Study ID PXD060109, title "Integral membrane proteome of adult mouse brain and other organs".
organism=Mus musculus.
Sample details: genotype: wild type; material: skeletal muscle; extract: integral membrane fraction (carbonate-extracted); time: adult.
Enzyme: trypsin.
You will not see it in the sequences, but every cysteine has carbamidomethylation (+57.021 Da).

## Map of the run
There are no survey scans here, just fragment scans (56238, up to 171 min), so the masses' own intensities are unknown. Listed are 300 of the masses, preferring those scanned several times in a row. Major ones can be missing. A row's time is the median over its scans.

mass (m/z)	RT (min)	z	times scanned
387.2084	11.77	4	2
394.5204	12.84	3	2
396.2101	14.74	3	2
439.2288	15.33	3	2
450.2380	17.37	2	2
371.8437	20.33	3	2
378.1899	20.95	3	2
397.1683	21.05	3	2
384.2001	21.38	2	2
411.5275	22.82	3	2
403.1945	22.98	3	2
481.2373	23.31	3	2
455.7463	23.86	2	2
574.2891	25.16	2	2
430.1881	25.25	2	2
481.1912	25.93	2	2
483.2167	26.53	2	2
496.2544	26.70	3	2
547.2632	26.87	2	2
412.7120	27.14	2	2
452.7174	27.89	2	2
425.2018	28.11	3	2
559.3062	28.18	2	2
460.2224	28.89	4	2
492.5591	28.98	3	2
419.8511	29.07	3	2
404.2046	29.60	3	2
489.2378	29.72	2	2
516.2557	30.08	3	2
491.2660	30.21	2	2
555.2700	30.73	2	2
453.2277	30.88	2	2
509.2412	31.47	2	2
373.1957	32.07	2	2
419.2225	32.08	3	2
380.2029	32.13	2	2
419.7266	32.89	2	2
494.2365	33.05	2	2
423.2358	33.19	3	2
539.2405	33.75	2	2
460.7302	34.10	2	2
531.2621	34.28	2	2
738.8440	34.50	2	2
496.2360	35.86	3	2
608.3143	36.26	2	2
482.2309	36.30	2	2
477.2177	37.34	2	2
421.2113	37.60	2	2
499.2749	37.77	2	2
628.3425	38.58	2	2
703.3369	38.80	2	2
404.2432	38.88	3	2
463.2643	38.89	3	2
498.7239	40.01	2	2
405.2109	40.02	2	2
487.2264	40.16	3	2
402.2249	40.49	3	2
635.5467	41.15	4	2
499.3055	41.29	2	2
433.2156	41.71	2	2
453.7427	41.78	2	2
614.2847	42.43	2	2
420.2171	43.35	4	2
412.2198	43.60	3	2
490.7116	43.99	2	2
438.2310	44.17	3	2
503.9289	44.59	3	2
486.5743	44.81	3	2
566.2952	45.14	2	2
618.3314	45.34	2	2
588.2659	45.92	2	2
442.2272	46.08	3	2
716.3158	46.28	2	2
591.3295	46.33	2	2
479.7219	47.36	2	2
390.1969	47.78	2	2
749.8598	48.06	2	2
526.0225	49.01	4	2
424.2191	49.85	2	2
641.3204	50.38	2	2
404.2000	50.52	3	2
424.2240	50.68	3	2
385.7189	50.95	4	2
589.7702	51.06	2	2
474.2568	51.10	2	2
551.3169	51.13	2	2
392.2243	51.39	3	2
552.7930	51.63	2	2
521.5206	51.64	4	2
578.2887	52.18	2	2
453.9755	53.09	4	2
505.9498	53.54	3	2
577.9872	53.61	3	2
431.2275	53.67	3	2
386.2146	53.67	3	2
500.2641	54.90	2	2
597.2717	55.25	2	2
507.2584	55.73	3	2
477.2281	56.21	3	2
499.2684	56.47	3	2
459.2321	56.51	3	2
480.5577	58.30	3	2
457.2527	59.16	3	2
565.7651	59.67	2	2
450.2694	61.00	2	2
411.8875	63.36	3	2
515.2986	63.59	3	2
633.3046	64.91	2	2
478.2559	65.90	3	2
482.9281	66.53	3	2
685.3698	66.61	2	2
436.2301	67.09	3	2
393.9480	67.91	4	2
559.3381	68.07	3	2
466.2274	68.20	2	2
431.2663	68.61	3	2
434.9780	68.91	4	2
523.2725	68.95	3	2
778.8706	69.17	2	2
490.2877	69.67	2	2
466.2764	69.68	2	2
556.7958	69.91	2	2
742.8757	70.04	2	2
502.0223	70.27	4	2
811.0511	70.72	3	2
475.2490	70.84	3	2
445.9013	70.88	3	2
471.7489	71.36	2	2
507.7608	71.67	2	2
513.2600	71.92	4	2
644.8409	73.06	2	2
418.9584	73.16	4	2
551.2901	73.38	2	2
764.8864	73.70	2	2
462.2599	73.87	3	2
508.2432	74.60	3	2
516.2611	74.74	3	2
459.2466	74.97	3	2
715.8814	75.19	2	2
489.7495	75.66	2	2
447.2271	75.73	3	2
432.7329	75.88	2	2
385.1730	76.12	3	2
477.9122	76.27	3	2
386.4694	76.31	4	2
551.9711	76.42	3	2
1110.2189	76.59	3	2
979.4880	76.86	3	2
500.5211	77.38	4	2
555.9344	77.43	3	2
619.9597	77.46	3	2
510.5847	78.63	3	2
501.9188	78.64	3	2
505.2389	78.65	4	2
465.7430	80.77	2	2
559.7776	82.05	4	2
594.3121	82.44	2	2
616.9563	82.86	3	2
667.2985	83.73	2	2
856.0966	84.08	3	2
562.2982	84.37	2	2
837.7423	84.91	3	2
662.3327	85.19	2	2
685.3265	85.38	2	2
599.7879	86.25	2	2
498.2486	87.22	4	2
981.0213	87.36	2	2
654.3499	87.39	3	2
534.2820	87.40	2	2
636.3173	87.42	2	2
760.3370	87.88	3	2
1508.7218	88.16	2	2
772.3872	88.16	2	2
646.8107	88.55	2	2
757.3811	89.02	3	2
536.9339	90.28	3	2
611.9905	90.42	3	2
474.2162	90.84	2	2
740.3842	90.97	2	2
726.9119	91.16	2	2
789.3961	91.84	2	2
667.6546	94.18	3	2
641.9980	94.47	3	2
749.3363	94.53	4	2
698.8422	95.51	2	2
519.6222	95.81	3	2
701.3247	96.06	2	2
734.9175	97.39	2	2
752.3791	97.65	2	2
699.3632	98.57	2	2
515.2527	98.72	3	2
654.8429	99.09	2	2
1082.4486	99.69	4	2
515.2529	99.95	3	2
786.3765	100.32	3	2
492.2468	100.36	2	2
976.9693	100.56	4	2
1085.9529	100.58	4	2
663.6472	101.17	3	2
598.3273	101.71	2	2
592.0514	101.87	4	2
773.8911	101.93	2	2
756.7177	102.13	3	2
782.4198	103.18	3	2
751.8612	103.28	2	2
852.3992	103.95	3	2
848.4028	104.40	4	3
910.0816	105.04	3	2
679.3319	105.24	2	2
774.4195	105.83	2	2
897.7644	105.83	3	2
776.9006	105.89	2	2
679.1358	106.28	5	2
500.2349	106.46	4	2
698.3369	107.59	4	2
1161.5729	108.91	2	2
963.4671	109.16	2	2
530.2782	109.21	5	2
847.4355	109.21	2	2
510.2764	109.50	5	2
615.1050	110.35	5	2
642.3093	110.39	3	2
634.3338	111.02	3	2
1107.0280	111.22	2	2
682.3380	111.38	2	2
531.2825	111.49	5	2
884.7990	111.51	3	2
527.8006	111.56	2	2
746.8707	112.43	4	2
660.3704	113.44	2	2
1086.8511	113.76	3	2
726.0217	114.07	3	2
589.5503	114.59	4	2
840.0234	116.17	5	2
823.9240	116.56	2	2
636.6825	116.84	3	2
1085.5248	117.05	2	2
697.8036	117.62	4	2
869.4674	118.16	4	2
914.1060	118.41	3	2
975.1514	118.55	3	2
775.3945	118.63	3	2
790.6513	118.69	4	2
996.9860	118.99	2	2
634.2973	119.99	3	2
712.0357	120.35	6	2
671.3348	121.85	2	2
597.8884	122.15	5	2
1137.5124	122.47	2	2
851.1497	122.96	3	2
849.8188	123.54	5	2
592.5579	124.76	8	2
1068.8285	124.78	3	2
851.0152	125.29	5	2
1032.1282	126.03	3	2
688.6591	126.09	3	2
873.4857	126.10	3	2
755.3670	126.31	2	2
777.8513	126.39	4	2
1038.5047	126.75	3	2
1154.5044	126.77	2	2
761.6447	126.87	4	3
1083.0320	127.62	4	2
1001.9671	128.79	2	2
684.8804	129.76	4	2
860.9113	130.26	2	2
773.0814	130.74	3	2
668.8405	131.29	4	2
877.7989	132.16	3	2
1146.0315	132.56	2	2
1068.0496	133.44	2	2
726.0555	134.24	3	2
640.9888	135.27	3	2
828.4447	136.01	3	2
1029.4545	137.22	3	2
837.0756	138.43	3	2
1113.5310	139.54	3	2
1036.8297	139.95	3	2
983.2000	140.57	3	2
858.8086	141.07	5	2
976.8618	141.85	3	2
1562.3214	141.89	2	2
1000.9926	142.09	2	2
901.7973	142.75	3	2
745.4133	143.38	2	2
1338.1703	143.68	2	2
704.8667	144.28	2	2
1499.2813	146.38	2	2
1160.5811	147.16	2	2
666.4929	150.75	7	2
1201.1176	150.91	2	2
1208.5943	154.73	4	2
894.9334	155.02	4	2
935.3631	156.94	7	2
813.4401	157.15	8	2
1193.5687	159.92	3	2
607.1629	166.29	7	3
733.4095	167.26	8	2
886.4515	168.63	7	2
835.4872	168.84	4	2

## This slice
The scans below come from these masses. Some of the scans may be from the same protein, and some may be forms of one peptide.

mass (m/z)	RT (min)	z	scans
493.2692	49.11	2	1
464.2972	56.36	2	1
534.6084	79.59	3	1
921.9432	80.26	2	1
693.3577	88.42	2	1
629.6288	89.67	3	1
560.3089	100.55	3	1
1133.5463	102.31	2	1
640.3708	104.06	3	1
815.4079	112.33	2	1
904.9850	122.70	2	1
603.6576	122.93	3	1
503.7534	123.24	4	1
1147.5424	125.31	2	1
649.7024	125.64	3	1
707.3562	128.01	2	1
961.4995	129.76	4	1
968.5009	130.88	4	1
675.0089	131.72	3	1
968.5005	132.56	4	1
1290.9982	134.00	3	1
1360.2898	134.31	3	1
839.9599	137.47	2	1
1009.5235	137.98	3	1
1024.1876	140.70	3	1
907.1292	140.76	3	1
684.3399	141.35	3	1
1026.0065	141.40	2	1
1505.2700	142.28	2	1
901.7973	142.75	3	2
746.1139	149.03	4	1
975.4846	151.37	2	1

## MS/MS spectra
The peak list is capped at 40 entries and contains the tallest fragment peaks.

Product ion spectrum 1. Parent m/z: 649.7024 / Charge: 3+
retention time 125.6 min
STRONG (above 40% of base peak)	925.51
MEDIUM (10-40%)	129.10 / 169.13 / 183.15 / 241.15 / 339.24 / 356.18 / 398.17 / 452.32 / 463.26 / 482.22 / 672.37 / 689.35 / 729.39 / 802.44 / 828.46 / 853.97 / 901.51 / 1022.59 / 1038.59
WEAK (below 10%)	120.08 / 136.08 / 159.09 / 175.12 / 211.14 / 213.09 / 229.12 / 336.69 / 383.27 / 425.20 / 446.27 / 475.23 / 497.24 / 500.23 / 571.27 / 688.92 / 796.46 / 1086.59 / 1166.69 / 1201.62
Leading candidate: [+27.9949]-VLDSGAPIKIPVGPETLGR (confidence 0.85)
From: ATP synthase F(1) complex catalytic subunit beta, mitochondrial (Atp5f1b, P56480)
Peak identities:
ion	m/z
y1	175.12
int PI-CO	183.15
int PI	211.14
int LD	229.12
b2	241.15
y6^2	336.69
int PIK	339.24
b3	356.18
b4-H2O	425.20
y4	446.27
int PIKI	452.32
y9^2	463.26
b5-H2O	482.22
b5	500.23
b6	571.27
y6	672.37
y13^2	688.92
y7	729.39
y16^2	796.46
y8	828.46
y17^2	853.97
y18-H2O^2	901.51
y9	925.51
b10	1022.59
y10	1038.59
y11	1166.69

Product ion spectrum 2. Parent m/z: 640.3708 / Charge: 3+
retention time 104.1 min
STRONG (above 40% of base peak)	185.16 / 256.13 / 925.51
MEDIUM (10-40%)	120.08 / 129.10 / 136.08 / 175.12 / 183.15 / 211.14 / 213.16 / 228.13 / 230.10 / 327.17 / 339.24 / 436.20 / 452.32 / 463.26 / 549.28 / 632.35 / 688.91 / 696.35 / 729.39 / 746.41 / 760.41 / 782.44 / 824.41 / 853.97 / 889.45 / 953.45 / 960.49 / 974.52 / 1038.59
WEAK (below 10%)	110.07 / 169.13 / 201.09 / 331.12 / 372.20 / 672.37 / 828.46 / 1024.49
Compared with scan 1, this peptide measures about 27.99 Da lighter. Recurring here: scan 1's y6, y7, y8, y9, y9^2, y10, y13^2 and y17^2. Shifted by that mass: that scan's b2 to 213.16.
Leading candidate: VLDSGAPIKIPVGPETLGR (confidence 0.90)
From: ATP synthase F(1) complex catalytic subunit beta, mitochondrial (Atp5f1b, P56480)
Peak identities:
ion	m/z
y1	175.12
int PI-CO	183.15
a2	185.16
int PI	211.14
b2	213.16
int DSGA	331.12
int PIK	339.24
int PIKI	452.32
y9^2	463.26
y6	672.37
y13^2	688.91
y7	729.39
y8	828.46
y17^2	853.97
y9	925.51
y10	1038.59

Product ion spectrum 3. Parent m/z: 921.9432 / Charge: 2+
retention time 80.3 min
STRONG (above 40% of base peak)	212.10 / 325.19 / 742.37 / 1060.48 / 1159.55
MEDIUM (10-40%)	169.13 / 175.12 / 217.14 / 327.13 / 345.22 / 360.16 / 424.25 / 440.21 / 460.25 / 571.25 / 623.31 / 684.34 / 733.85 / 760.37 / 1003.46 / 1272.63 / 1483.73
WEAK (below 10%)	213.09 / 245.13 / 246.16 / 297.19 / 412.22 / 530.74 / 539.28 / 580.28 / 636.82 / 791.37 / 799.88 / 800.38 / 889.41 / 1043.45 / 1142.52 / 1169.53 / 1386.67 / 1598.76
Leading candidate: IMDPNIVGNEHYDVAR (confidence 0.99)
From: ATP synthase F(1) complex catalytic subunit beta, mitochondrial (Atp5f1b, P56480)
Peak identities:
ion	m/z
y1	175.12
int PN	212.10
int DP	213.09
a2	217.14
b2	245.13
y2	246.16
int PNI	325.19
int DPN	327.13
y3	345.22
b3	360.16
int PNIV	424.25
int DPNI	440.21
y4	460.25
y9^2	530.74
b5	571.25
y10^2	580.28
y5	623.31
y11^2	636.82
b6	684.34
y13-NH3^2	733.85
y13^2	742.37
y6	760.37
y14-NH3^2	791.37
y14^2	799.88
y14^2 13C	800.38
y7	889.41
y8	1003.46
y9-NH3	1043.45
y9	1060.48
y10-NH3	1142.52
y10	1159.55
y11	1272.63
y12	1386.67
y13	1483.73
y14	1598.76

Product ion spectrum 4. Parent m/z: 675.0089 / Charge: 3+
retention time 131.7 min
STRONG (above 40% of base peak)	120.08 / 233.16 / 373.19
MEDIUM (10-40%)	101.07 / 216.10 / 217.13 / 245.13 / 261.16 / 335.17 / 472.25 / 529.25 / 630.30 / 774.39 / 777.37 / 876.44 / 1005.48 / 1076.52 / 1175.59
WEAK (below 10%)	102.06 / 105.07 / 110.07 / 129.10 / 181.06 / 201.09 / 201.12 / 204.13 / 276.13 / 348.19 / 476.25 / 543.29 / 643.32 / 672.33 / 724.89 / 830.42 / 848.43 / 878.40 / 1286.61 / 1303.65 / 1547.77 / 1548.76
Leading candidate: FLSQPFQVAEVFTGHMGK (confidence 0.99)
From: ATP synthase F(1) complex catalytic subunit beta, mitochondrial (Atp5f1b, P56480)
Peak identities:
ion	m/z
imm(Q)	101.07
imm(E)	102.06
imm(H)	110.07
imm(F)	120.08
y1-H2O	129.10
int AE	201.09
int LS	201.12
y2	204.13
int SQ	216.10
int PF-CO	217.13
a2	233.16
int PF	245.13
b2	261.16
int FQ	276.13
y3	335.17
b3	348.19
int QPF	373.19
b4	476.25
y5	529.25
int PFQVA	543.29
y6	630.30
y12-H2O^2	643.32
int PFQVAE	672.33
y14^2	774.39
y7	777.37
b7-H2O	830.42
b7	848.43
y8	876.44
y9	1005.48
y10	1076.52
y11	1175.59
y12-NH3	1286.61
y12	1303.65
y14	1547.77
y14 13C	1548.76

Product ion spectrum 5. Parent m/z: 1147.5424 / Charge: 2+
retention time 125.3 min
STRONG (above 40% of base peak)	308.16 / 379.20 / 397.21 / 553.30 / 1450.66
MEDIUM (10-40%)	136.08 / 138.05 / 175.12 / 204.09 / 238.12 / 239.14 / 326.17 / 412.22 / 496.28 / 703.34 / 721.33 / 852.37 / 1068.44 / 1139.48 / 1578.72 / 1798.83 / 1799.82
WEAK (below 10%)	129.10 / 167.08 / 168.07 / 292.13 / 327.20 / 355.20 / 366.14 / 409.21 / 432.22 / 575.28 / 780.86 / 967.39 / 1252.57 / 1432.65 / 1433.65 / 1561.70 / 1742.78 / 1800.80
Leading candidate: [+27.9949]-IPSAVGYQPTLATDMGTMQER (confidence 0.90)
From: ATP synthase F(1) complex catalytic subunit beta, mitochondrial (Atp5f1b, P56480)
Peak identities:
ion	m/z
imm(Y)	136.08
y1	175.12
b2	239.14
int YQ	292.13
b3-H2O	308.16
b3	326.17
int PSAV	355.20
b4-H2O	379.20
b4	397.21
int PSAVG	412.22
y3	432.22
b5	496.28
b6	553.30
int PSAVGY	575.28
y6	721.33
y14-H2O^2	780.86
y7	852.37
y8	967.39
y9	1068.44
y10	1139.48
y11	1252.57
y13-H2O	1432.65
y13-NH3	1433.65
y13	1450.66
y14-NH3	1561.70
y14	1578.72
y16	1798.83
y16 13C	1799.82

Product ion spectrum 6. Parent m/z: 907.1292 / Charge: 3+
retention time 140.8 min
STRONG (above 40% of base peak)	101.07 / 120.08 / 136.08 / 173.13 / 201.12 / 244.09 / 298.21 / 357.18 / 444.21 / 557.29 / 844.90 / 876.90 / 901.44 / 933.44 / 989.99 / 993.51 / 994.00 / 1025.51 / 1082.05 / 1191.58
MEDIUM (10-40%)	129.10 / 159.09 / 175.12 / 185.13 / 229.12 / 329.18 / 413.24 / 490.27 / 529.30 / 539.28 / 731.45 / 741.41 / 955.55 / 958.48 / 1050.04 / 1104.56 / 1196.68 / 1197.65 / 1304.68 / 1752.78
Leading candidate: SLQDIIAILGM[+15.9949]DELSEEDKLTVS[+27.9949]R (confidence 0.55) or SLQDIIAILGM[+15.9949]DELSEEDKLT[+27.9949]VSR (confidence 0.30)
From: ATP synthase F(1) complex catalytic subunit beta, mitochondrial (Atp5f1b, P56480)
Peak identities for the first candidate:
ion	m/z
imm(Q)	101.07
a2	173.13
y1	175.12
int IA	185.13
b2	201.12
int DI	229.12
int QD	244.09
int IIA	298.21
b3	329.18
int LQD	357.18
int DIIA	413.24
b4	444.21
y4	490.27
a5	529.30
b5-H2O	539.28
b5	557.29
y6	731.45
b7	741.41
y15-CH4SO^2	844.90
y15^2	876.90
p-NH3^3	901.44
y16^2	933.44
y8-NH3	958.48
y17^2	989.99
y18^2	1025.51
y19-CH4SO^2	1050.04
y19^2	1082.05
y9	1104.56
y10	1191.58
y11	1304.68
y15	1752.78

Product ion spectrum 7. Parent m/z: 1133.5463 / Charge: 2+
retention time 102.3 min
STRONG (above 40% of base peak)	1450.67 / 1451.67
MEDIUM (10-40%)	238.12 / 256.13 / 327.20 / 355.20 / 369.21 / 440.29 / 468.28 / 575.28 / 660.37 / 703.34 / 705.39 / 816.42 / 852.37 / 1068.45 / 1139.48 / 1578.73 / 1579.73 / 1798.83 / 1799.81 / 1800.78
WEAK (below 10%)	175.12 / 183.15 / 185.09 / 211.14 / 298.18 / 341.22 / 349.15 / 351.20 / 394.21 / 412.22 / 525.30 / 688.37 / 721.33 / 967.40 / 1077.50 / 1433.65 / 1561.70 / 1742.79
Relative to scan 5, this peptide measures about 27.99 Da lighter. Recurring here: scan 5's y1, y6, y7, y8, y9, y10, y13 and y14. Shifted by that mass: scan 5's b2 to 211.14, b3 to 298.18, b4 to 369.21, b5 to 468.28, b6 to 525.30.
Leading candidate: IPSAVGYQPTLATDMGTMQER (confidence 0.99)
From: ATP synthase F(1) complex catalytic subunit beta, mitochondrial (Atp5f1b, P56480)
Peak identities:
ion	m/z
y1	175.12
a2	183.15
int PS	185.09
b2	211.14
int PSA-H2O	238.12
int PSA	256.13
b3	298.18
a4	341.22
int GYQ	349.15
b4-H2O	351.20
int PSAV	355.20
b4	369.21
int PSAVG	412.22
a5	440.29
b5	468.28
b6	525.30
int PSAVGY	575.28
a7	660.37
b7	688.37
y6	721.33
b8	816.42
y7	852.37
y8	967.40
y9	1068.45
y10	1139.48
y13-NH3	1433.65
y13	1450.67
y13 13C	1451.67
y14-NH3	1561.70
y14	1578.73
y14 13C	1579.73

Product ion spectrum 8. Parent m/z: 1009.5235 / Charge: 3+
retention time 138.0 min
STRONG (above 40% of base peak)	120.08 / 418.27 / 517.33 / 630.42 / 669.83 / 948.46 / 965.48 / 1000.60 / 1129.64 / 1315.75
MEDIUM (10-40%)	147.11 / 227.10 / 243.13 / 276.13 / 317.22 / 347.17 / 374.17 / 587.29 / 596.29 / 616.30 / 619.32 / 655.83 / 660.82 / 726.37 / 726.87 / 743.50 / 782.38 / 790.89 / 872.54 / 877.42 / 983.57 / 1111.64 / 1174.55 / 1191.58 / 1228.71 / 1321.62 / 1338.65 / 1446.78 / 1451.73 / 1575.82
Leading candidate: QFAPIHAEAPEFIEMSVEQEILVTGIK (confidence 0.99)
From: ATP synthase F(1) complex catalytic subunit beta, mitochondrial (Atp5f1b, P56480)
Peak identities:
ion	m/z
imm(F)	120.08
y1	147.11
int PE	227.10
int IE	243.13
b2	276.13
y3	317.22
b3	347.17
int PEF	374.17
y4	418.27
y5	517.33
b11-H2O^2	587.29
b11^2	596.29
int PEFIE	616.30
int PIHAEA	619.32
y6	630.42
b12-H2O^2	660.82
b12^2	669.83
b13^2	726.37
b13^2 13C	726.87
y7	743.50
b14-NH3^2	782.38
b14^2	790.89
y8	872.54
b8-NH3	877.42
b9-NH3	948.46
b9	965.48
y9-NH3	983.57
y9	1000.60
y10-H2O	1111.64
y10	1129.64
b11-NH3	1174.55
b11	1191.58
y11	1228.71
y12	1315.75
b12-NH3	1321.62
b12	1338.65
y13	1446.78
b13	1451.73
y14	1575.82

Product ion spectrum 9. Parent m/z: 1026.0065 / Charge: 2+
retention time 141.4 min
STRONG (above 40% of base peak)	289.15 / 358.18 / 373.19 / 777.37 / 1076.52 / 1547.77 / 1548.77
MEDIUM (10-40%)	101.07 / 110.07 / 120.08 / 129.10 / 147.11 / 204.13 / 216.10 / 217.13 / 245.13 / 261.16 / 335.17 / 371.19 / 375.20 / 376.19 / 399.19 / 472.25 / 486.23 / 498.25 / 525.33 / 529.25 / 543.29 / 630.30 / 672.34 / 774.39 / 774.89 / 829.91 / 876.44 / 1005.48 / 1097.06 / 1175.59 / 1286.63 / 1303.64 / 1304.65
Compared with scan 4, the neutral mass is about 27.99 Da heavier. The peaks in common include that scan's y5, y6, y7, y9, y10, y12, y14 and y14^2. Moved by the same mass: scan 4's b2 to 289.15, b3 to 376.19.
Leading candidate: [+27.9949]-FLSQPFQVAEVFTGHMGK (confidence 0.85)
From: ATP synthase F(1) complex catalytic subunit beta, mitochondrial (Atp5f1b, P56480)
Peak identities:
ion	m/z
imm(Q)	101.07
imm(H)	110.07
imm(F)	120.08
y1-H2O	129.10
y1	147.11
y2	204.13
int SQ	216.10
int PF-CO	217.13
int PF	245.13
a2	261.16
b2	289.15
y3	335.17
b3-H2O	358.18
int QPF	373.19
int FQV	375.20
b3	376.19
b4-H2O	486.23
y5	529.25
int PFQVA	543.29
y6	630.30
int PFQVAE	672.34
y14^2	774.39
y14^2 13C	774.89
y7	777.37
y15-NH3^2	829.91
y9	1005.48
y10	1076.52
y12-NH3	1286.63
y12	1303.64
y12 13C	1304.65
y14	1547.77
y14 13C	1548.77

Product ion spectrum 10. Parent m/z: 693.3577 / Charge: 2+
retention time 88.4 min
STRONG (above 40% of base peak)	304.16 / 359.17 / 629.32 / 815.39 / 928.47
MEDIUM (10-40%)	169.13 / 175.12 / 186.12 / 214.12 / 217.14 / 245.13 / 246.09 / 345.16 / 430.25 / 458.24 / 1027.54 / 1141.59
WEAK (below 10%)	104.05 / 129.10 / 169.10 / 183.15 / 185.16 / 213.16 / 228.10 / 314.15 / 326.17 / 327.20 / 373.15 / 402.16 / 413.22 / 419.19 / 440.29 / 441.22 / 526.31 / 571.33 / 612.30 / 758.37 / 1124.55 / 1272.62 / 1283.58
Leading candidate: IMNVIGEPIDER (confidence 0.99)
From: ATP synthase F(1) complex catalytic subunit beta, mitochondrial (Atp5f1b, P56480)
Peak identities:
ion	m/z
imm(M)	104.05
y1	175.12
int VI-CO	185.16
int NV-CO	186.12
int VI	213.16
int NV	214.12
a2	217.14
b2	245.13
int MN	246.09
y2	304.16
int PID	326.17
int NVI	327.20
int MNV	345.16
b3	359.17
y3-NH3	402.16
y3	419.19
a4	430.25
b4-NH3	441.22
b4	458.24
b5	571.33
y5-NH3	612.30
y5	629.32
y6	758.37
y7	815.39
y8	928.47
y9	1027.54
y10-NH3	1124.55
y10	1141.59
y11	1272.62

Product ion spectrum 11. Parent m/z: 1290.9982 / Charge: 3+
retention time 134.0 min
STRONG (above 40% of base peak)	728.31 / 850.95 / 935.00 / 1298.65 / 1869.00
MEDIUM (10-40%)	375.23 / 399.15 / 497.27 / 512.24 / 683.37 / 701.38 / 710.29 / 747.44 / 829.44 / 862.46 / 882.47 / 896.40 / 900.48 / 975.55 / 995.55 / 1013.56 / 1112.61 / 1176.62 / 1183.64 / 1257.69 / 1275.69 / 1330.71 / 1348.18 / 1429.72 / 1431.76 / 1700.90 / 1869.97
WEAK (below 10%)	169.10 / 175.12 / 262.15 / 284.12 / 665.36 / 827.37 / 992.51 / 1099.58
Leading candidate: [+27.9949]-KGSITSVQAIYVPADDLTDPAPATTFAHLDATTVLSR (confidence 0.85)
From: ATP synthase F(1) complex catalytic subunit beta, mitochondrial (Atp5f1b, P56480)
Peak identities:
ion	m/z
int PA	169.10
y1	175.12
y2	262.15
b3-NH3	284.12
y3	375.23
int PADD	399.15
b5-H2O	497.27
int PADDL	512.24
b7-H2O	683.37
b7	701.38
y7	747.44
b8	829.44
y16^2	850.95
y8	862.46
b9-H2O	882.47
b9	900.48
y18^2	935.00
y9	975.55
y19^2	992.51
b10-H2O	995.55
b10	1013.56
y21^2	1099.58
y10	1112.61
b11	1176.62
y11	1183.64
b12-H2O	1257.69
b12	1275.69
y25^2	1298.65
y12	1330.71
y26^2	1348.18
y27^2	1429.72
y13	1431.76
y16	1700.90
y18	1869.00
b18-H2O	1869.97

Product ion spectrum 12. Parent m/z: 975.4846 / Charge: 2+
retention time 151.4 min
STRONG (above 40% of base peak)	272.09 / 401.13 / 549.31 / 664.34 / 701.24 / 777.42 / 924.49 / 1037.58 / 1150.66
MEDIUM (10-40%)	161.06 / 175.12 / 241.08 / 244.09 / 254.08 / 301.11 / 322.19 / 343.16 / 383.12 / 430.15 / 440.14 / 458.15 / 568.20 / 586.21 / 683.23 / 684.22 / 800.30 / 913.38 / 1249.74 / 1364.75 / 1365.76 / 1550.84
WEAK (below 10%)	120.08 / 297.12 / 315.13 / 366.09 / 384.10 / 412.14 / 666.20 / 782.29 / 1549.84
Leading candidate: [+27.9949]-DQEGQDVLLFIDNIFR (confidence 0.65)
From: ATP synthase F(1) complex catalytic subunit beta, mitochondrial (Atp5f1b, P56480), if the peptide is right
Peak identities:
ion	m/z
imm(F)	120.08
y1	175.12
a2	244.09
b2-H2O	254.08
b2	272.09
int QEG-H2O	297.12
int GQD	301.11
int QEG	315.13
y2	322.19
int QDV	343.16
b3-H2O	383.12
b3-NH3	384.10
b3	401.13
a4	430.15
b4-H2O	440.14
b4	458.15
y4	549.31
b5-H2O	568.20
b5	586.21
y5	664.34
b6-H2O	683.23
b6	701.24
y6	777.42
b7-H2O	782.29
b7	800.30
b8	913.38
y7	924.49
y8	1037.58
y9	1150.66
y10	1249.74
y11	1364.75
y11 13C	1365.76
y13	1549.84
y13 13C	1550.84

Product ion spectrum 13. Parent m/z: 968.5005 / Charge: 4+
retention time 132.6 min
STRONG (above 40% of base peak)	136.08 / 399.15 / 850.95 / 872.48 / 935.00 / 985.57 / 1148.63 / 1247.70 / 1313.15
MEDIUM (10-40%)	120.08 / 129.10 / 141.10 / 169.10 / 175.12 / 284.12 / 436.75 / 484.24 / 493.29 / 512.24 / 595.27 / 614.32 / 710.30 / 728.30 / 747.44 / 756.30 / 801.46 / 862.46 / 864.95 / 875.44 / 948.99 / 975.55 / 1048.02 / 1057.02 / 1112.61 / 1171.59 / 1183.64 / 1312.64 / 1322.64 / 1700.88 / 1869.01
Leading candidate: KGSITSVQAIYVPADDLT[+27.9949]DPAPATTFAHLDATTVLSR (confidence 0.35)
From: ATP synthase F(1) complex catalytic subunit beta, mitochondrial (Atp5f1b, P56480), if the peptide is right
Peak identities:
ion	m/z
imm(F)	120.08
imm(Y)	136.08
b2-NH3	169.10
y1	175.12
int PAD	284.12
int PADD	399.15
b9^2	436.75
b10^2	493.29
int PADDL	512.24
y7	747.44
b8	801.46
y16^2	850.95
y8	862.46
b9	872.48
y25^3	875.44
y18^2	935.00
y9	975.55
b10	985.57
y20-H2O^2	1048.02
y20^2	1057.02
y10	1112.61
b11	1148.63
y11	1183.64
b12	1247.70
y25^2	1312.64
y25^2 13C	1313.15
y16	1700.88
y18	1869.01

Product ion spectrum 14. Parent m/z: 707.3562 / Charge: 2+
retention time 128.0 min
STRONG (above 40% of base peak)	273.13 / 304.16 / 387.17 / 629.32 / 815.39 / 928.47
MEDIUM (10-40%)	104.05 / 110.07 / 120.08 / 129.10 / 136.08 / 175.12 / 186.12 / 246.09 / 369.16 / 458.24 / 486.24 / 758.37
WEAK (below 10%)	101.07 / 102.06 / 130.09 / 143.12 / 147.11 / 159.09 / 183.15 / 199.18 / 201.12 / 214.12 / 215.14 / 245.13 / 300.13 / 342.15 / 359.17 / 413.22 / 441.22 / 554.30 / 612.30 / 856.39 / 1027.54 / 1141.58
Relative to scan 10, this peptide measures about 28.00 Da heavier. The peaks in common include scan 10's y1, y2, y5, y6, y7, y8, y9 and y10. Shifted by that mass: that scan's b2 to 273.13, b3 to 387.17, b4 to 486.24.
Leading candidate: [+27.9949]-IMNVIGEPIDER (confidence 0.85)
From: ATP synthase F(1) complex catalytic subunit beta, mitochondrial (Atp5f1b, P56480)
Peak identities:
ion	m/z
imm(E)	102.06
imm(M)	104.05
y1	175.12
int NV-CO	186.12
int NV	214.12
a2	245.13
int MN	246.09
b2	273.13
y2	304.16
a3	359.17
b3-H2O	369.16
b3	387.17
a4	458.24
b4	486.24
y5-NH3	612.30
y5	629.32
y6	758.37
y7	815.39
y8	928.47
y9	1027.54
y10	1141.58

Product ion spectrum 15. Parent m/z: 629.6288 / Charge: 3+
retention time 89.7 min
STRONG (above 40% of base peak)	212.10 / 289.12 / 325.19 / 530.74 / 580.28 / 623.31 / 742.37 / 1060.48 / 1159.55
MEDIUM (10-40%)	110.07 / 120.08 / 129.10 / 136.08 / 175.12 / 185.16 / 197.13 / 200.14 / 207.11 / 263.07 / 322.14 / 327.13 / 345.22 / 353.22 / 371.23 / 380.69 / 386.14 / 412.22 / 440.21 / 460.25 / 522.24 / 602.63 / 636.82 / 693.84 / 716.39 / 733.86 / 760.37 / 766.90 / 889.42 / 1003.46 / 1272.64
Compared with scan 3, the neutral mass is about 43.99 Da heavier. Recurring here: scan 3's y8, y9, y9^2, y10, y10^2, y11, y11^2 and y13^2. Moved by the same mass: that scan's b2 to 289.12.
Leading candidate: [+27.9949]-IM[+15.9949]DPNIVGNEHYDVAR (confidence 0.80)
From: ATP synthase F(1) complex catalytic subunit beta, mitochondrial (Atp5f1b, P56480), if the peptide is right
Peak identities:
ion	m/z
imm(H)	110.07
imm(Y)	136.08
y1	175.12
int PN	212.10
int M[+15.9949]D	263.07
b2	289.12
int PNI	325.19
int DPN	327.13
y3	345.22
y6^2	380.69
b3-H2O	386.14
int DPNI	440.21
y4	460.25
y9^2	530.74
y10^2	580.28
y5	623.31
y11^2	636.82
y12^2	693.84
y13-NH3^2	733.86
y13^2	742.37
y6	760.37
y7	889.42
y8	1003.46
y9	1060.48
y10	1159.55
y11	1272.64

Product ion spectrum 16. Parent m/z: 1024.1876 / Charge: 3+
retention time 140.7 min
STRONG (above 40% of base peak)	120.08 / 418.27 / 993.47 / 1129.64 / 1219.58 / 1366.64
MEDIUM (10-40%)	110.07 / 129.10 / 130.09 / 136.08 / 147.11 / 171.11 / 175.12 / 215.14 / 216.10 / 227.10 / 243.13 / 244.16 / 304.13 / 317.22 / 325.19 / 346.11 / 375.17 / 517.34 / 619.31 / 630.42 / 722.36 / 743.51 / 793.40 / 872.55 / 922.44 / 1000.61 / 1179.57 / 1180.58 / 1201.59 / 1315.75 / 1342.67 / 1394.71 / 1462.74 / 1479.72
Compared with scan 8, the neutral mass is about 43.99 Da heavier. The peaks in common include scan 8's y4, y5, y6, y7, y8, y9, y10 and y12.
Leading candidate: [+27.9949]-QFAPIHAEAPEFIEM[+15.9949]SVEQEILVTGIK (confidence 0.90)
From: ATP synthase F(1) complex catalytic subunit beta, mitochondrial (Atp5f1b, P56480)
Peak identities:
ion	m/z
imm(H)	110.07
imm(F)	120.08
y1-H2O	129.10
y1-NH3	130.09
y1	147.11
int GI	171.11
int IE-CO	215.14
int PE	227.10
int IE	243.13
b2	304.13
y3	317.22
b3	375.17
y4	418.27
y5	517.34
y6	630.42
b6	722.36
y7	743.51
b7	793.40
y8	872.55
b8	922.44
b9	993.47
y9	1000.61
y10	1129.64
b11	1219.58
y12	1315.75
b12	1366.64
b13	1479.72

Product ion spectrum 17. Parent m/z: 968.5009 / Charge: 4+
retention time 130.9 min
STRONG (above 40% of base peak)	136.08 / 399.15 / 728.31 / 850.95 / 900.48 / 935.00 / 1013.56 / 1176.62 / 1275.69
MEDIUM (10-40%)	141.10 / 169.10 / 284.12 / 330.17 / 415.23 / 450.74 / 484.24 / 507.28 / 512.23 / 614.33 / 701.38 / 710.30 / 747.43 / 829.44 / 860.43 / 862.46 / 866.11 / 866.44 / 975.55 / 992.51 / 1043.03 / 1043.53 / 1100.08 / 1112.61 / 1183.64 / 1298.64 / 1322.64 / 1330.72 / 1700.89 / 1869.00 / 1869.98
Leading candidate: KGS[+27.9949]ITSVQAIYVPADDLTDPAPATTFAHLDATTVLSR (confidence 0.15) or [+27.9949]-KGSITSVQAIYVPADDLTDPAPATTFAHLDATTVLSR (confidence 0.10) or KGSITS[+27.9949]VQAIYVPADDLTDPAPATTFAHLDATTVLSR (confidence 0.05)
From: ATP synthase F(1) complex catalytic subunit beta, mitochondrial (Atp5f1b, P56480), if the peptide is right
Peak identities for the first candidate:
ion	m/z
imm(Y)	136.08
b2-NH3	169.10
b3-NH3	284.12
int S[+27.9949]IT	330.17
int PADD	399.15
b8^2	415.23
b9^2	450.74
b10^2	507.28
int PADDL	512.23
b7	701.38
y7	747.43
b8	829.44
y16^2	850.95
y8	862.46
y25^3	866.11
y25^3 13C	866.44
b9	900.48
y18^2	935.00
y9	975.55
y19^2	992.51
b10	1013.56
y20^2	1043.03
y20^2 13C	1043.53
y10	1112.61
b11	1176.62
y11	1183.64
b12	1275.69
y25^2	1298.64
y12	1330.72
y16	1700.89
y18	1869.00
b18-H2O	1869.98

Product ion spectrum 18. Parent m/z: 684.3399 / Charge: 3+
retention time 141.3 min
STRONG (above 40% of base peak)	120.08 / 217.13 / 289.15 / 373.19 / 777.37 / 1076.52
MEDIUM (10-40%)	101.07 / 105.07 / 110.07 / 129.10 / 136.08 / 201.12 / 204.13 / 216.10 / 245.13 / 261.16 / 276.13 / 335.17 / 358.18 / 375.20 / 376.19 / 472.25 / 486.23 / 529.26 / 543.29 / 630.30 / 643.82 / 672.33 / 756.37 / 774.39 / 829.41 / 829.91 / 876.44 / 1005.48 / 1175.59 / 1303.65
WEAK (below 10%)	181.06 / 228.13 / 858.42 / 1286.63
Same neutral mass as scan 9, at another charge and at about the same time. Shared peaks include that scan's y3, y5, y6, y7, y9, y10, y12 and y14^2.
Leading candidate: [+27.9949]-FLSQPFQVAEVFTGHMGK (confidence 0.70) or FLS[+27.9949]QPFQVAEVFTGHMGK (confidence 0.15)
From: ATP synthase F(1) complex catalytic subunit beta, mitochondrial (Atp5f1b, P56480)
Peak identities for the first candidate:
ion	m/z
imm(Q)	101.07
imm(H)	110.07
imm(F)	120.08
y1-H2O	129.10
int LS	201.12
y2	204.13
int SQ	216.10
int PF-CO	217.13
int QV	228.13
int PF	245.13
a2	261.16
int FQ	276.13
b2	289.15
y3	335.17
b3-H2O	358.18
int QPF	373.19
int FQV	375.20
b3	376.19
b4-H2O	486.23
y5	529.26
int PFQVA	543.29
y6	630.30
y12-NH3^2	643.82
int PFQVAE	672.33
y14^2	774.39
y7	777.37
y15-H2O^2	829.41
y15-H2O^2 13C	829.91
b7-H2O	858.42
y9	1005.48
y10	1076.52
y12-NH3	1286.63
y12	1303.65

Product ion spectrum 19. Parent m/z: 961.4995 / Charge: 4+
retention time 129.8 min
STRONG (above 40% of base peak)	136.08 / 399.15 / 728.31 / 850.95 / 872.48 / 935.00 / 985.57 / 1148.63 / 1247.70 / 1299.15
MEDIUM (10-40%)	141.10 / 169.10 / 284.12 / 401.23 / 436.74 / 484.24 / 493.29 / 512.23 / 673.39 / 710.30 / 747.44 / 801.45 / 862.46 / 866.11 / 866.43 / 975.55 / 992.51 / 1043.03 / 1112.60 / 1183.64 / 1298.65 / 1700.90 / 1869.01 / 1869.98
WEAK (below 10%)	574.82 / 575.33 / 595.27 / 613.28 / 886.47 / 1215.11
Relative to scan 11, the neutral mass is about 28.00 Da lighter. Recurring here: that scan's y9, y10, y11, y16, y16^2, y18^2, y19^2 and y25^2. Shifted by that mass: that scan's b7 to 673.39, b8 to 801.45, b9 to 872.48, b10 to 985.57, b11 to 1148.63.
Leading candidate: KGSITSVQAIYVPADDLTDPAPATTFAHLDATTVLSR (confidence 0.90)
From: ATP synthase F(1) complex catalytic subunit beta, mitochondrial (Atp5f1b, P56480)
Peak identities:
ion	m/z
imm(Y)	136.08
b2-NH3	169.10
int PAD	284.12
int PADD	399.15
b8^2	401.23
b9^2	436.74
b10^2	493.29
int PADDL	512.23
b11^2	574.82
int PADDLT	613.28
b7	673.39
y7	747.44
b8	801.45
y16^2	850.95
y8	862.46
y25^3	866.11
y25^3 13C	866.43
b9	872.48
y17^2	886.47
y18^2	935.00
y9	975.55
b10	985.57
y19^2	992.51
y20^2	1043.03
y10	1112.60
b11	1148.63
y11	1183.64
b12	1247.70
y25^2	1298.65
y25^2 13C	1299.15
y16	1700.90

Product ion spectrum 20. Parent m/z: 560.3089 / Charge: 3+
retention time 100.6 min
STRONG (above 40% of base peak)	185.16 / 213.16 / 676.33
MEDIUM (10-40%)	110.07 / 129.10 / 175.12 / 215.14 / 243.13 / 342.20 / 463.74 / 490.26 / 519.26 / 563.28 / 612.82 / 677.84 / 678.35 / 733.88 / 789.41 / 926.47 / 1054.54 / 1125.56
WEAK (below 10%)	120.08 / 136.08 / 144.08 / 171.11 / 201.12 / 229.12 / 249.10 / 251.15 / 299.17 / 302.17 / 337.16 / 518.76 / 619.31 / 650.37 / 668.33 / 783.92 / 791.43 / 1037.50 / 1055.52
Leading candidate: LVLEVAQHLGES[+27.9949]TVR (confidence 0.55) or LVLEVAQHLGEST[+27.9949]VR (confidence 0.30)
From: ATP synthase F(1) complex catalytic subunit beta, mitochondrial (Atp5f1b, P56480)
Peak identities for the first candidate:
ion	m/z
imm(H)	110.07
int VA	171.11
y1	175.12
a2	185.16
int TV	201.12
b2	213.16
int LE-CO	215.14
int EV	229.12
int LE	243.13
int HL	251.15
int VAQ	299.17
int AQH	337.16
int VLE	342.20
y8^2	463.74
y4	490.26
y9-H2O^2	518.76
y9-NH3^2	519.26
y10^2	563.28
y11^2	612.82
y5	619.31
y12-H2O^2	668.33
y6	676.33
y13^2	733.88
y7	789.41
y8	926.47
y9-NH3	1037.50
y9	1054.54
y10	1125.56

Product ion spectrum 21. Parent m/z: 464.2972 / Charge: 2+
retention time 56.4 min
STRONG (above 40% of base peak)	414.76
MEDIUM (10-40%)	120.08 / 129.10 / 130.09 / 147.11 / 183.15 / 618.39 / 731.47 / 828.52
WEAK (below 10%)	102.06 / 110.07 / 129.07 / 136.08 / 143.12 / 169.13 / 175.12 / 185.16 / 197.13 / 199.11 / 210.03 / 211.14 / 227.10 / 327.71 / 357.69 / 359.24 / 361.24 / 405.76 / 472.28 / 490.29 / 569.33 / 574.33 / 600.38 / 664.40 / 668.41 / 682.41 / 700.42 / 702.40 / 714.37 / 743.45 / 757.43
Leading candidate: VPLKETIK (confidence 0.99)
From: ATP synthase F(1) complex catalytic subunit beta, mitochondrial (Atp5f1b, P56480)
Peak identities:
ion	m/z
imm(E)	102.06
y1-H2O	129.10
y1-NH3	130.09
y1	147.11
a2	169.13
b2	197.13
b4-NH3^2	211.14
y3	361.24
y7-H2O^2	405.76
y7^2	414.76
y4-H2O	472.28
y4	490.29
int PLKET	569.33
y5	618.39
int PLKETI	682.41
y6	731.47
y7	828.52

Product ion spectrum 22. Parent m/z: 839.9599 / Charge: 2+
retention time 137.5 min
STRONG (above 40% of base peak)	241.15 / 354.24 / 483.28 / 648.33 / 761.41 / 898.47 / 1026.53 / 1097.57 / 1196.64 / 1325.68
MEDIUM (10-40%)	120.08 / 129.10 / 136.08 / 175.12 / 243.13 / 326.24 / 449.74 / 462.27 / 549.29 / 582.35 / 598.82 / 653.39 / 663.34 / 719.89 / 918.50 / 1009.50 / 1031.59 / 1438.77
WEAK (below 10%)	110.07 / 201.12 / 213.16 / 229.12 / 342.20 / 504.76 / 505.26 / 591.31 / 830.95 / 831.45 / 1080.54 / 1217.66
Leading candidate: [+27.9949]-LVLEVAQHLGESTVR (confidence 0.90)
From: ATP synthase F(1) complex catalytic subunit beta, mitochondrial (Atp5f1b, P56480)
Peak identities:
ion	m/z
imm(H)	110.07
y1	175.12
int TV	201.12
a2	213.16
int EV	229.12
b2	241.15
int LE	243.13
a3	326.24
int VLE	342.20
b3	354.24
y8^2	449.74
y4	462.27
b4	483.28
y9-H2O^2	504.76
y9-NH3^2	505.26
y10^2	549.29
b5	582.35
y5	591.31
y11^2	598.82
y6	648.33
b6	653.39
y12^2	663.34
y13^2	719.89
y7	761.41
p-H2O^2	830.95
p-NH3^2	831.45
y8	898.47
b8	918.50
y9-NH3	1009.50
y9	1026.53
b9	1031.59
y10-NH3	1080.54
y10	1097.57
y11	1196.64
b11	1217.66
y12	1325.68
y13	1438.77

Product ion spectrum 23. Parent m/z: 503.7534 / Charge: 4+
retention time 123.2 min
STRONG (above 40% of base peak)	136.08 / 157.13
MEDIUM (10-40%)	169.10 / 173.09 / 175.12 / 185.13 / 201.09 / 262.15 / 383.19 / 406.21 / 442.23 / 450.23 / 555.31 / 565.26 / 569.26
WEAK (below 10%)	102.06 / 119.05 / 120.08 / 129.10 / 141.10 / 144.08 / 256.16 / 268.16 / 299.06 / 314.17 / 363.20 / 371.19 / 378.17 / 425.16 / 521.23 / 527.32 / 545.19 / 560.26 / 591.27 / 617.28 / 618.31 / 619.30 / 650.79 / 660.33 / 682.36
Leading candidate: AIAELGIYPAVDPLDSTSR, carrying an aluminium ion in place of three protons (+23.958 Da) at an undetermined site (confidence 0.90)
From: ATP synthase F(1) complex catalytic subunit beta, mitochondrial (Atp5f1b, P56480)
Peak identities:
ion	m/z
imm(E)	102.06
imm(Y)	136.08
int PA-CO	141.10
a2	157.13
int PA	169.10
int AE-CO	173.09
y1	175.12
b2	185.13
int AE	201.09
b3	256.16
y2	262.15
int PAV	268.16
int IAE	314.17
y3	363.20
y4	450.23
a6	527.32
b6	555.31
y5	565.26
y11^2	591.27
y6-H2O	660.33

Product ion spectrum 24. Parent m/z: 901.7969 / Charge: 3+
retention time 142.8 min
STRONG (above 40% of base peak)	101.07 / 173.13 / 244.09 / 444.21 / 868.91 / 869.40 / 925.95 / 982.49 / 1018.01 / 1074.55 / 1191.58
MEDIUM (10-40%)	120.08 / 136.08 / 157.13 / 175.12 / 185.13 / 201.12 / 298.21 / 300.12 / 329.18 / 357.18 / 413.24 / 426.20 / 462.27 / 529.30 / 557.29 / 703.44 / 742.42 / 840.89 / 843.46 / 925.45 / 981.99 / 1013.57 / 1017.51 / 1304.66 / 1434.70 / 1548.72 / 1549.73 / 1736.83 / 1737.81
Leading candidate: SLQDIIAILGMDELS[+27.9949]EEDKLTVSR (confidence 0.85)
From: ATP synthase F(1) complex catalytic subunit beta, mitochondrial (Atp5f1b, P56480)
Peak identities:
ion	m/z
imm(Q)	101.07
a2	173.13
y1	175.12
b2	201.12
int IIA	298.21
b3	329.18
int LQD	357.18
int DIIA	413.24
b4-H2O	426.20
b4	444.21
y4	462.27
a5	529.30
b5	557.29
y6	703.44
y15^2	868.91
y15^2 13C	869.40
y16^2	925.45
y17^2	981.99
y18^2	1017.51
y10	1191.58
y11	1304.66
y13	1548.72
y13 13C	1549.73

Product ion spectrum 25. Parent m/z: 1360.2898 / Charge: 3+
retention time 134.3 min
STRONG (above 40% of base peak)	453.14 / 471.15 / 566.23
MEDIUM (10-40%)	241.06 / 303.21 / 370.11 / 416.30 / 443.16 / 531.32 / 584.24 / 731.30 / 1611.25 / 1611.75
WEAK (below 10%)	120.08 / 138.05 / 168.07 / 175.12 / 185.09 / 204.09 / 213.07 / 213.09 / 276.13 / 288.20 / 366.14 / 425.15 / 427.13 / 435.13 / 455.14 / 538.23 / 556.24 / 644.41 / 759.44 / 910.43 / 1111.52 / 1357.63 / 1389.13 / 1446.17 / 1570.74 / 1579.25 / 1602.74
Leading candidate: not identified

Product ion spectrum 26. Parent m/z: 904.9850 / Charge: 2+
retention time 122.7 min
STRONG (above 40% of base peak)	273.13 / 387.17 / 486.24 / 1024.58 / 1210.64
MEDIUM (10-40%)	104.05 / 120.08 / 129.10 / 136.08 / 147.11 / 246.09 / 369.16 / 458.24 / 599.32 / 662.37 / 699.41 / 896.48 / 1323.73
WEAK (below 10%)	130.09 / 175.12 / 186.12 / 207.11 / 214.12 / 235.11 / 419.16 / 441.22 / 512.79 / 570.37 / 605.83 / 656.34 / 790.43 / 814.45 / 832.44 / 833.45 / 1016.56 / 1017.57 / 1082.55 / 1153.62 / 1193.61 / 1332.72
Relative to scan 14, the neutral mass is about 395.26 Da heavier. Shared peaks include that scan's b2, b3 and b4. Shifted by that mass: scan 14's y1 to 570.37 (y5 here), y2 to 699.41 (y6 here), y5 to 1024.58 (y9 here), y6 to 1153.62 (y10 here), y7 to 1210.64 (y11 here).
Leading candidate: [+27.9949]-IMNVIGEPIDERGPIK (confidence 0.85)
From: ATP synthase F(1) complex catalytic subunit beta, mitochondrial (Atp5f1b, P56480)
Peak identities:
ion	m/z
imm(M)	104.05
y1-H2O	129.10
y1-NH3	130.09
y1	147.11
int NV-CO	186.12
int NV	214.12
int MN	246.09
b2	273.13
b3-H2O	369.16
b3	387.17
a4	458.24
b4	486.24
y9^2	512.79
y5	570.37
b5	599.32
y11^2	605.83
b6	656.34
y12^2	662.37
y6	699.41
y9	1024.58
y10	1153.62
y11-NH3	1193.61
y11	1210.64
y12	1323.73

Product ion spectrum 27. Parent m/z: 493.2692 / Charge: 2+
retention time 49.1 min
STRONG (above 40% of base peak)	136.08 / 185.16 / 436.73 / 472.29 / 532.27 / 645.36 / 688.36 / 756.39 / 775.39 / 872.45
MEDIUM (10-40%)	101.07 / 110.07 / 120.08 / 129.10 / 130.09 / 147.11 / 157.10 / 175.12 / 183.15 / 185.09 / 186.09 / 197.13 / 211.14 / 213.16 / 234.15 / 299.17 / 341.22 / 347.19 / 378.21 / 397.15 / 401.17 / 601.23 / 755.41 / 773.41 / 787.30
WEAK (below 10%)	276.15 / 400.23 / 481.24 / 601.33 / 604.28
Leading candidate: LPSSEPLSR (confidence 0.99)
From: Sarcospan (Sspn, Q62147)
Peak identities:
ion	m/z
y1	175.12
a2	183.15
b2	211.14
int PSSE	401.17
y8^2	436.73
y4	472.29
y5	601.33
y6	688.36
y7	775.39
y8	872.45
Looks chimeric with: LVQLGQAEK/2 at m/z 493.29, with y1 147.11, b2 213.16, y2 276.15, b3 341.22, y3 347.19, y5 532.27, y6 645.36, y7 773.41

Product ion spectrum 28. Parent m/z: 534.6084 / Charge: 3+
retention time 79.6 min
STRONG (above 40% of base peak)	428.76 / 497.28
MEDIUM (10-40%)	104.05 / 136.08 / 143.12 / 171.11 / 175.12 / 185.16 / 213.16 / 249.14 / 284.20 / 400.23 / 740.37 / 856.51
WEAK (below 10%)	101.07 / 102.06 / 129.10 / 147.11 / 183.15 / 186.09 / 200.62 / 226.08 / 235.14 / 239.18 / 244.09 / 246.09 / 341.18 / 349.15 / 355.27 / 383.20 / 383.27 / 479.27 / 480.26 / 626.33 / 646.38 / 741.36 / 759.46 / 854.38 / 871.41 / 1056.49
Leading candidate: VALVYGQMNEPPGAR (confidence 0.99)
From: ATP synthase F(1) complex catalytic subunit beta, mitochondrial (Atp5f1b, P56480)
Peak identities:
ion	m/z
imm(Q)	101.07
imm(E)	102.06
imm(M)	104.05
imm(Y)	136.08
a2	143.12
b2	171.11
y1	175.12
int LV-CO	185.16
int GQ	186.09
y4^2	200.62
int LV	213.16
int NE-H2O	226.08
int NE	244.09
int MN	246.09
y5^2	249.14
b3	284.20
int YGQ	349.15
a4	355.27
y4-NH3	383.20
b4	383.27
y4	400.23
y5-NH3	480.26
y5	497.28
y6	626.33
y7	740.37
y8-NH3	854.38
y8	871.41
y10	1056.49

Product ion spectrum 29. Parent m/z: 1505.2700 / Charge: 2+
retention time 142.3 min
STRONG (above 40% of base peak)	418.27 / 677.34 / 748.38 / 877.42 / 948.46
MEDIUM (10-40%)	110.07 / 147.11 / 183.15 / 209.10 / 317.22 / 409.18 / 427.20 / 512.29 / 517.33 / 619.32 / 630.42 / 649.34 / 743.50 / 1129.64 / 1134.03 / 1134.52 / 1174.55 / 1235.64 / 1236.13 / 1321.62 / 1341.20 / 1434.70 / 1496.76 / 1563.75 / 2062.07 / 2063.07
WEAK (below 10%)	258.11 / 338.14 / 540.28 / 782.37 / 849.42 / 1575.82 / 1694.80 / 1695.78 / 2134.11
Relative to scan 8, the neutral mass is about 17.02 Da lighter. Recurring here: scan 8's y1, y3, y4, y5, y6, y7, y10 and y14. Shifted by that mass, divided by the ion's charge: that scan's b9 to 948.46, b11 to 1174.55, b12 to 1321.62, b13 to 1434.70, b14^2 to 782.37.
Leading candidate: [-17.0265]-QFAPIHAEAPEFIEMSVEQEILVTGIK (confidence 0.98)
From: ATP synthase F(1) complex catalytic subunit beta, mitochondrial (Atp5f1b, P56480)
Peak identities:
ion	m/z
imm(H)	110.07
y1	147.11
int HA	209.10
int EQ	258.11
y3	317.22
int HAE	338.14
b4-H2O	409.18
y4	418.27
b4	427.20
a5	512.29
y5	517.33
b5	540.28
int PIHAEA	619.32
y6	630.42
a6	649.34
b6	677.34
y7	743.50
b7	748.38
b14^2	782.37
a8	849.42
b8	877.42
b9	948.46
y10	1129.64
b20^2	1134.03
b20^2 13C	1134.52
b11	1174.55
y22^2	1235.64
y22^2 13C	1236.13
b12	1321.62
b13	1434.70
p-NH3^2	1496.76
b14	1563.75
y14	1575.82
b15	1694.80
y18	2062.07
y18 13C	2063.07

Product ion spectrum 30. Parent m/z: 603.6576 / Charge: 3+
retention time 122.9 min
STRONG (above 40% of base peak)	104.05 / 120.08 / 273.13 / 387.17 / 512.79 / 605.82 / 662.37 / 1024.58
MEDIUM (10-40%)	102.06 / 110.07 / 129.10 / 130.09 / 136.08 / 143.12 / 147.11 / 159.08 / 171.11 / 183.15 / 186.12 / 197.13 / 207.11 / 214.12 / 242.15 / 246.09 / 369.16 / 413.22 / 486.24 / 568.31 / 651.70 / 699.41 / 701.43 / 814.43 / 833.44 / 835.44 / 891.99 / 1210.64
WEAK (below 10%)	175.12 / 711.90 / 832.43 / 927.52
Same neutral mass as scan 26, at another charge and at about the same time. The peaks in common include that scan's b4, y1, y6, y9, y9^2, y11, y11^2 and y12^2.
Leading candidate: [+27.9949]-IMNVIGEPIDERGPIK (confidence 0.85)
From: ATP synthase F(1) complex catalytic subunit beta, mitochondrial (Atp5f1b, P56480)
Peak identities:
ion	m/z
imm(E)	102.06
imm(M)	104.05
y1-H2O	129.10
y1-NH3	130.09
int IG-CO	143.12
y1	147.11
int IG	171.11
int NV-CO	186.12
int NV	214.12
int MN	246.09
b2	273.13
b3-H2O	369.16
b3	387.17
b4	486.24
y9^2	512.79
y10-H2O^2	568.31
y11^2	605.82
y12^2	662.37
y6	699.41
y13^2	711.90
y8	927.52
y9	1024.58
y11	1210.64

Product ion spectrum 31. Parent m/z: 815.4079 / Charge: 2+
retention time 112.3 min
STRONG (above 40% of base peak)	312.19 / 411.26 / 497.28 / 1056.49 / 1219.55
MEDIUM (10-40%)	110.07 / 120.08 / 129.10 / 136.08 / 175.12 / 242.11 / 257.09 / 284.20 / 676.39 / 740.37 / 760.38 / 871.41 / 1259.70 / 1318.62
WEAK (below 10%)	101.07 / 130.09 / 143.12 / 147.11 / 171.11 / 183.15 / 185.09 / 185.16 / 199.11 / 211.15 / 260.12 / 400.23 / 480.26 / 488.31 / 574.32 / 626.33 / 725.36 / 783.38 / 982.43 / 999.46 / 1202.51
Against scan 28, this peptide measures about 28.00 Da heavier. The peaks in common include scan 28's y1, y4, y5, y6, y7, y8 and y10. Moved by the same mass: scan 28's b2 to 199.11, b3 to 312.19, b4 to 411.26.
Leading candidate: [+27.9949]-VALVYGQMNEPPGAR (confidence 0.90)
From: ATP synthase F(1) complex catalytic subunit beta, mitochondrial (Atp5f1b, P56480)
Peak identities:
ion	m/z
imm(Q)	101.07
imm(Y)	136.08
a2	171.11
y1	175.12
b2	199.11
a3	284.20
b3	312.19
y4	400.23
b4	411.26
y5-NH3	480.26
y5	497.28
b5	574.32
y6	626.33
y7	740.37
y8	871.41
y9-NH3	982.43
y9	999.46
y10	1056.49
y11	1219.55
y12	1318.62

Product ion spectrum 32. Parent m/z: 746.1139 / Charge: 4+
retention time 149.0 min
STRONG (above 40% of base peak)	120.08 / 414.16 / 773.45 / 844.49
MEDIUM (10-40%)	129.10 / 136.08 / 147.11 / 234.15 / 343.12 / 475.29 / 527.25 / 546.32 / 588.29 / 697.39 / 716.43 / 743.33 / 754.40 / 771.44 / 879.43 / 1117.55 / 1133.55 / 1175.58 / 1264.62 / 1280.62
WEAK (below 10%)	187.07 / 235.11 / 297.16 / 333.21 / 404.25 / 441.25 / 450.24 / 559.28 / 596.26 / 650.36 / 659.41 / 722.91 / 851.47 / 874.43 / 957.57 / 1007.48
Leading candidate: DASDMVQFINSILDGTVPAQGGDSIFQR (confidence 0.60)
From: Protein disulfide-isomerase TMX3 (Tmx3, Q8BXZ1), if the peptide is right
Peak identities:
ion	m/z
imm(F)	120.08
b2	187.07
int PAQ	297.16
y3	450.24
y11^2	588.29
y5	650.36
y8	879.43
y9	1007.48
y11	1175.58

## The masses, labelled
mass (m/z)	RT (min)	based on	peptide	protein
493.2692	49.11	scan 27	LPSSEPLSR	Sspn
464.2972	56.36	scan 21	VPLKETIK	Atp5f1b
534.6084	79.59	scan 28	VALVYGQMNEPPGAR	Atp5f1b
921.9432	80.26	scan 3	IMDPNIVGNEHYDVAR	Atp5f1b
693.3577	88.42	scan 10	IMNVIGEPIDER	Atp5f1b
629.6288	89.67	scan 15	[+27.9949]-IM[+15.9949]DPNIVGNEHYDVAR (uncertain)	Atp5f1b, if the peptide is right
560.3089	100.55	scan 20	LVLEVAQHLGES[+27.9949]TVR (site uncertain)	Atp5f1b
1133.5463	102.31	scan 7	IPSAVGYQPTLATDMGTMQER	Atp5f1b
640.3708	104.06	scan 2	VLDSGAPIKIPVGPETLGR	Atp5f1b
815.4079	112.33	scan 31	[+27.9949]-VALVYGQMNEPPGAR	Atp5f1b
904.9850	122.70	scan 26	[+27.9949]-IMNVIGEPIDERGPIK	Atp5f1b
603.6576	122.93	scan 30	[+27.9949]-IMNVIGEPIDERGPIK	Atp5f1b
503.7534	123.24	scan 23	AIAELGIYPAVDPLDSTSR + an aluminium ion in place of three protons (+23.958 Da) (site open)	Atp5f1b
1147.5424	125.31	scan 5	[+27.9949]-IPSAVGYQPTLATDMGTMQER	Atp5f1b
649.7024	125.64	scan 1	[+27.9949]-VLDSGAPIKIPVGPETLGR	Atp5f1b
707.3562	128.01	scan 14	[+27.9949]-IMNVIGEPIDER	Atp5f1b
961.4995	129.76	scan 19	KGSITSVQAIYVPADDLTDPAPATTFAHLDATTVLSR	Atp5f1b
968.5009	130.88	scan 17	KGS[+27.9949]ITSVQAIYVPADDLTDPAPATTFAHLDATTVLSR (only a guess)	Atp5f1b, if the peptide is right
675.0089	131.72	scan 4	FLSQPFQVAEVFTGHMGK	Atp5f1b
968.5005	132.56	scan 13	KGSITSVQAIYVPADDLT[+27.9949]DPAPATTFAHLDATTVLSR (only a guess)	Atp5f1b, if the peptide is right
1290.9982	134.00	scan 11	[+27.9949]-KGSITSVQAIYVPADDLTDPAPATTFAHLDATTVLSR	Atp5f1b
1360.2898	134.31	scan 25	no label	-
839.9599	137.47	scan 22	[+27.9949]-LVLEVAQHLGESTVR	Atp5f1b
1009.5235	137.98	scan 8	QFAPIHAEAPEFIEMSVEQEILVTGIK	Atp5f1b
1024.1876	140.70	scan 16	[+27.9949]-QFAPIHAEAPEFIEM[+15.9949]SVEQEILVTGIK	Atp5f1b
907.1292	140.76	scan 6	SLQDIIAILGM[+15.9949]DELSEEDKLTVS[+27.9949]R (site uncertain)	Atp5f1b
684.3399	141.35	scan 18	[+27.9949]-FLSQPFQVAEVFTGHMGK (site uncertain)	Atp5f1b
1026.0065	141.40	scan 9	[+27.9949]-FLSQPFQVAEVFTGHMGK	Atp5f1b
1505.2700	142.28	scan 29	[-17.0265]-QFAPIHAEAPEFIEMSVEQEILVTGIK	Atp5f1b
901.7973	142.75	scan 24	SLQDIIAILGMDELS[+27.9949]EEDKLTVSR	Atp5f1b
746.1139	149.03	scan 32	DASDMVQFINSILDGTVPAQGGDSIFQR (uncertain)	Tmx3, if the peptide is right
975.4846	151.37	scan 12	[+27.9949]-DQEGQDVLLFIDNIFR (uncertain)	Atp5f1b, if the peptide is right

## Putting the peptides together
- Scans 1, 2, 3, 4, 5, 6, 7, 8, 9, 10, 11, 14, 16, 18, 19, 20, 21, 22, 23, 24, 26, 28, 29, 30 and 31: 13 peptides of ATP synthase F(1) complex catalytic subunit beta, mitochondrial (Atp5f1b, P56480). These scans cover residues 95-109, 125-159, 162-188, 265-279, 325-345, 351-422, 433-456, 463-480 and 482-489 of its 529 residues. Scans 12, 13, 15 and 17 may belong here too.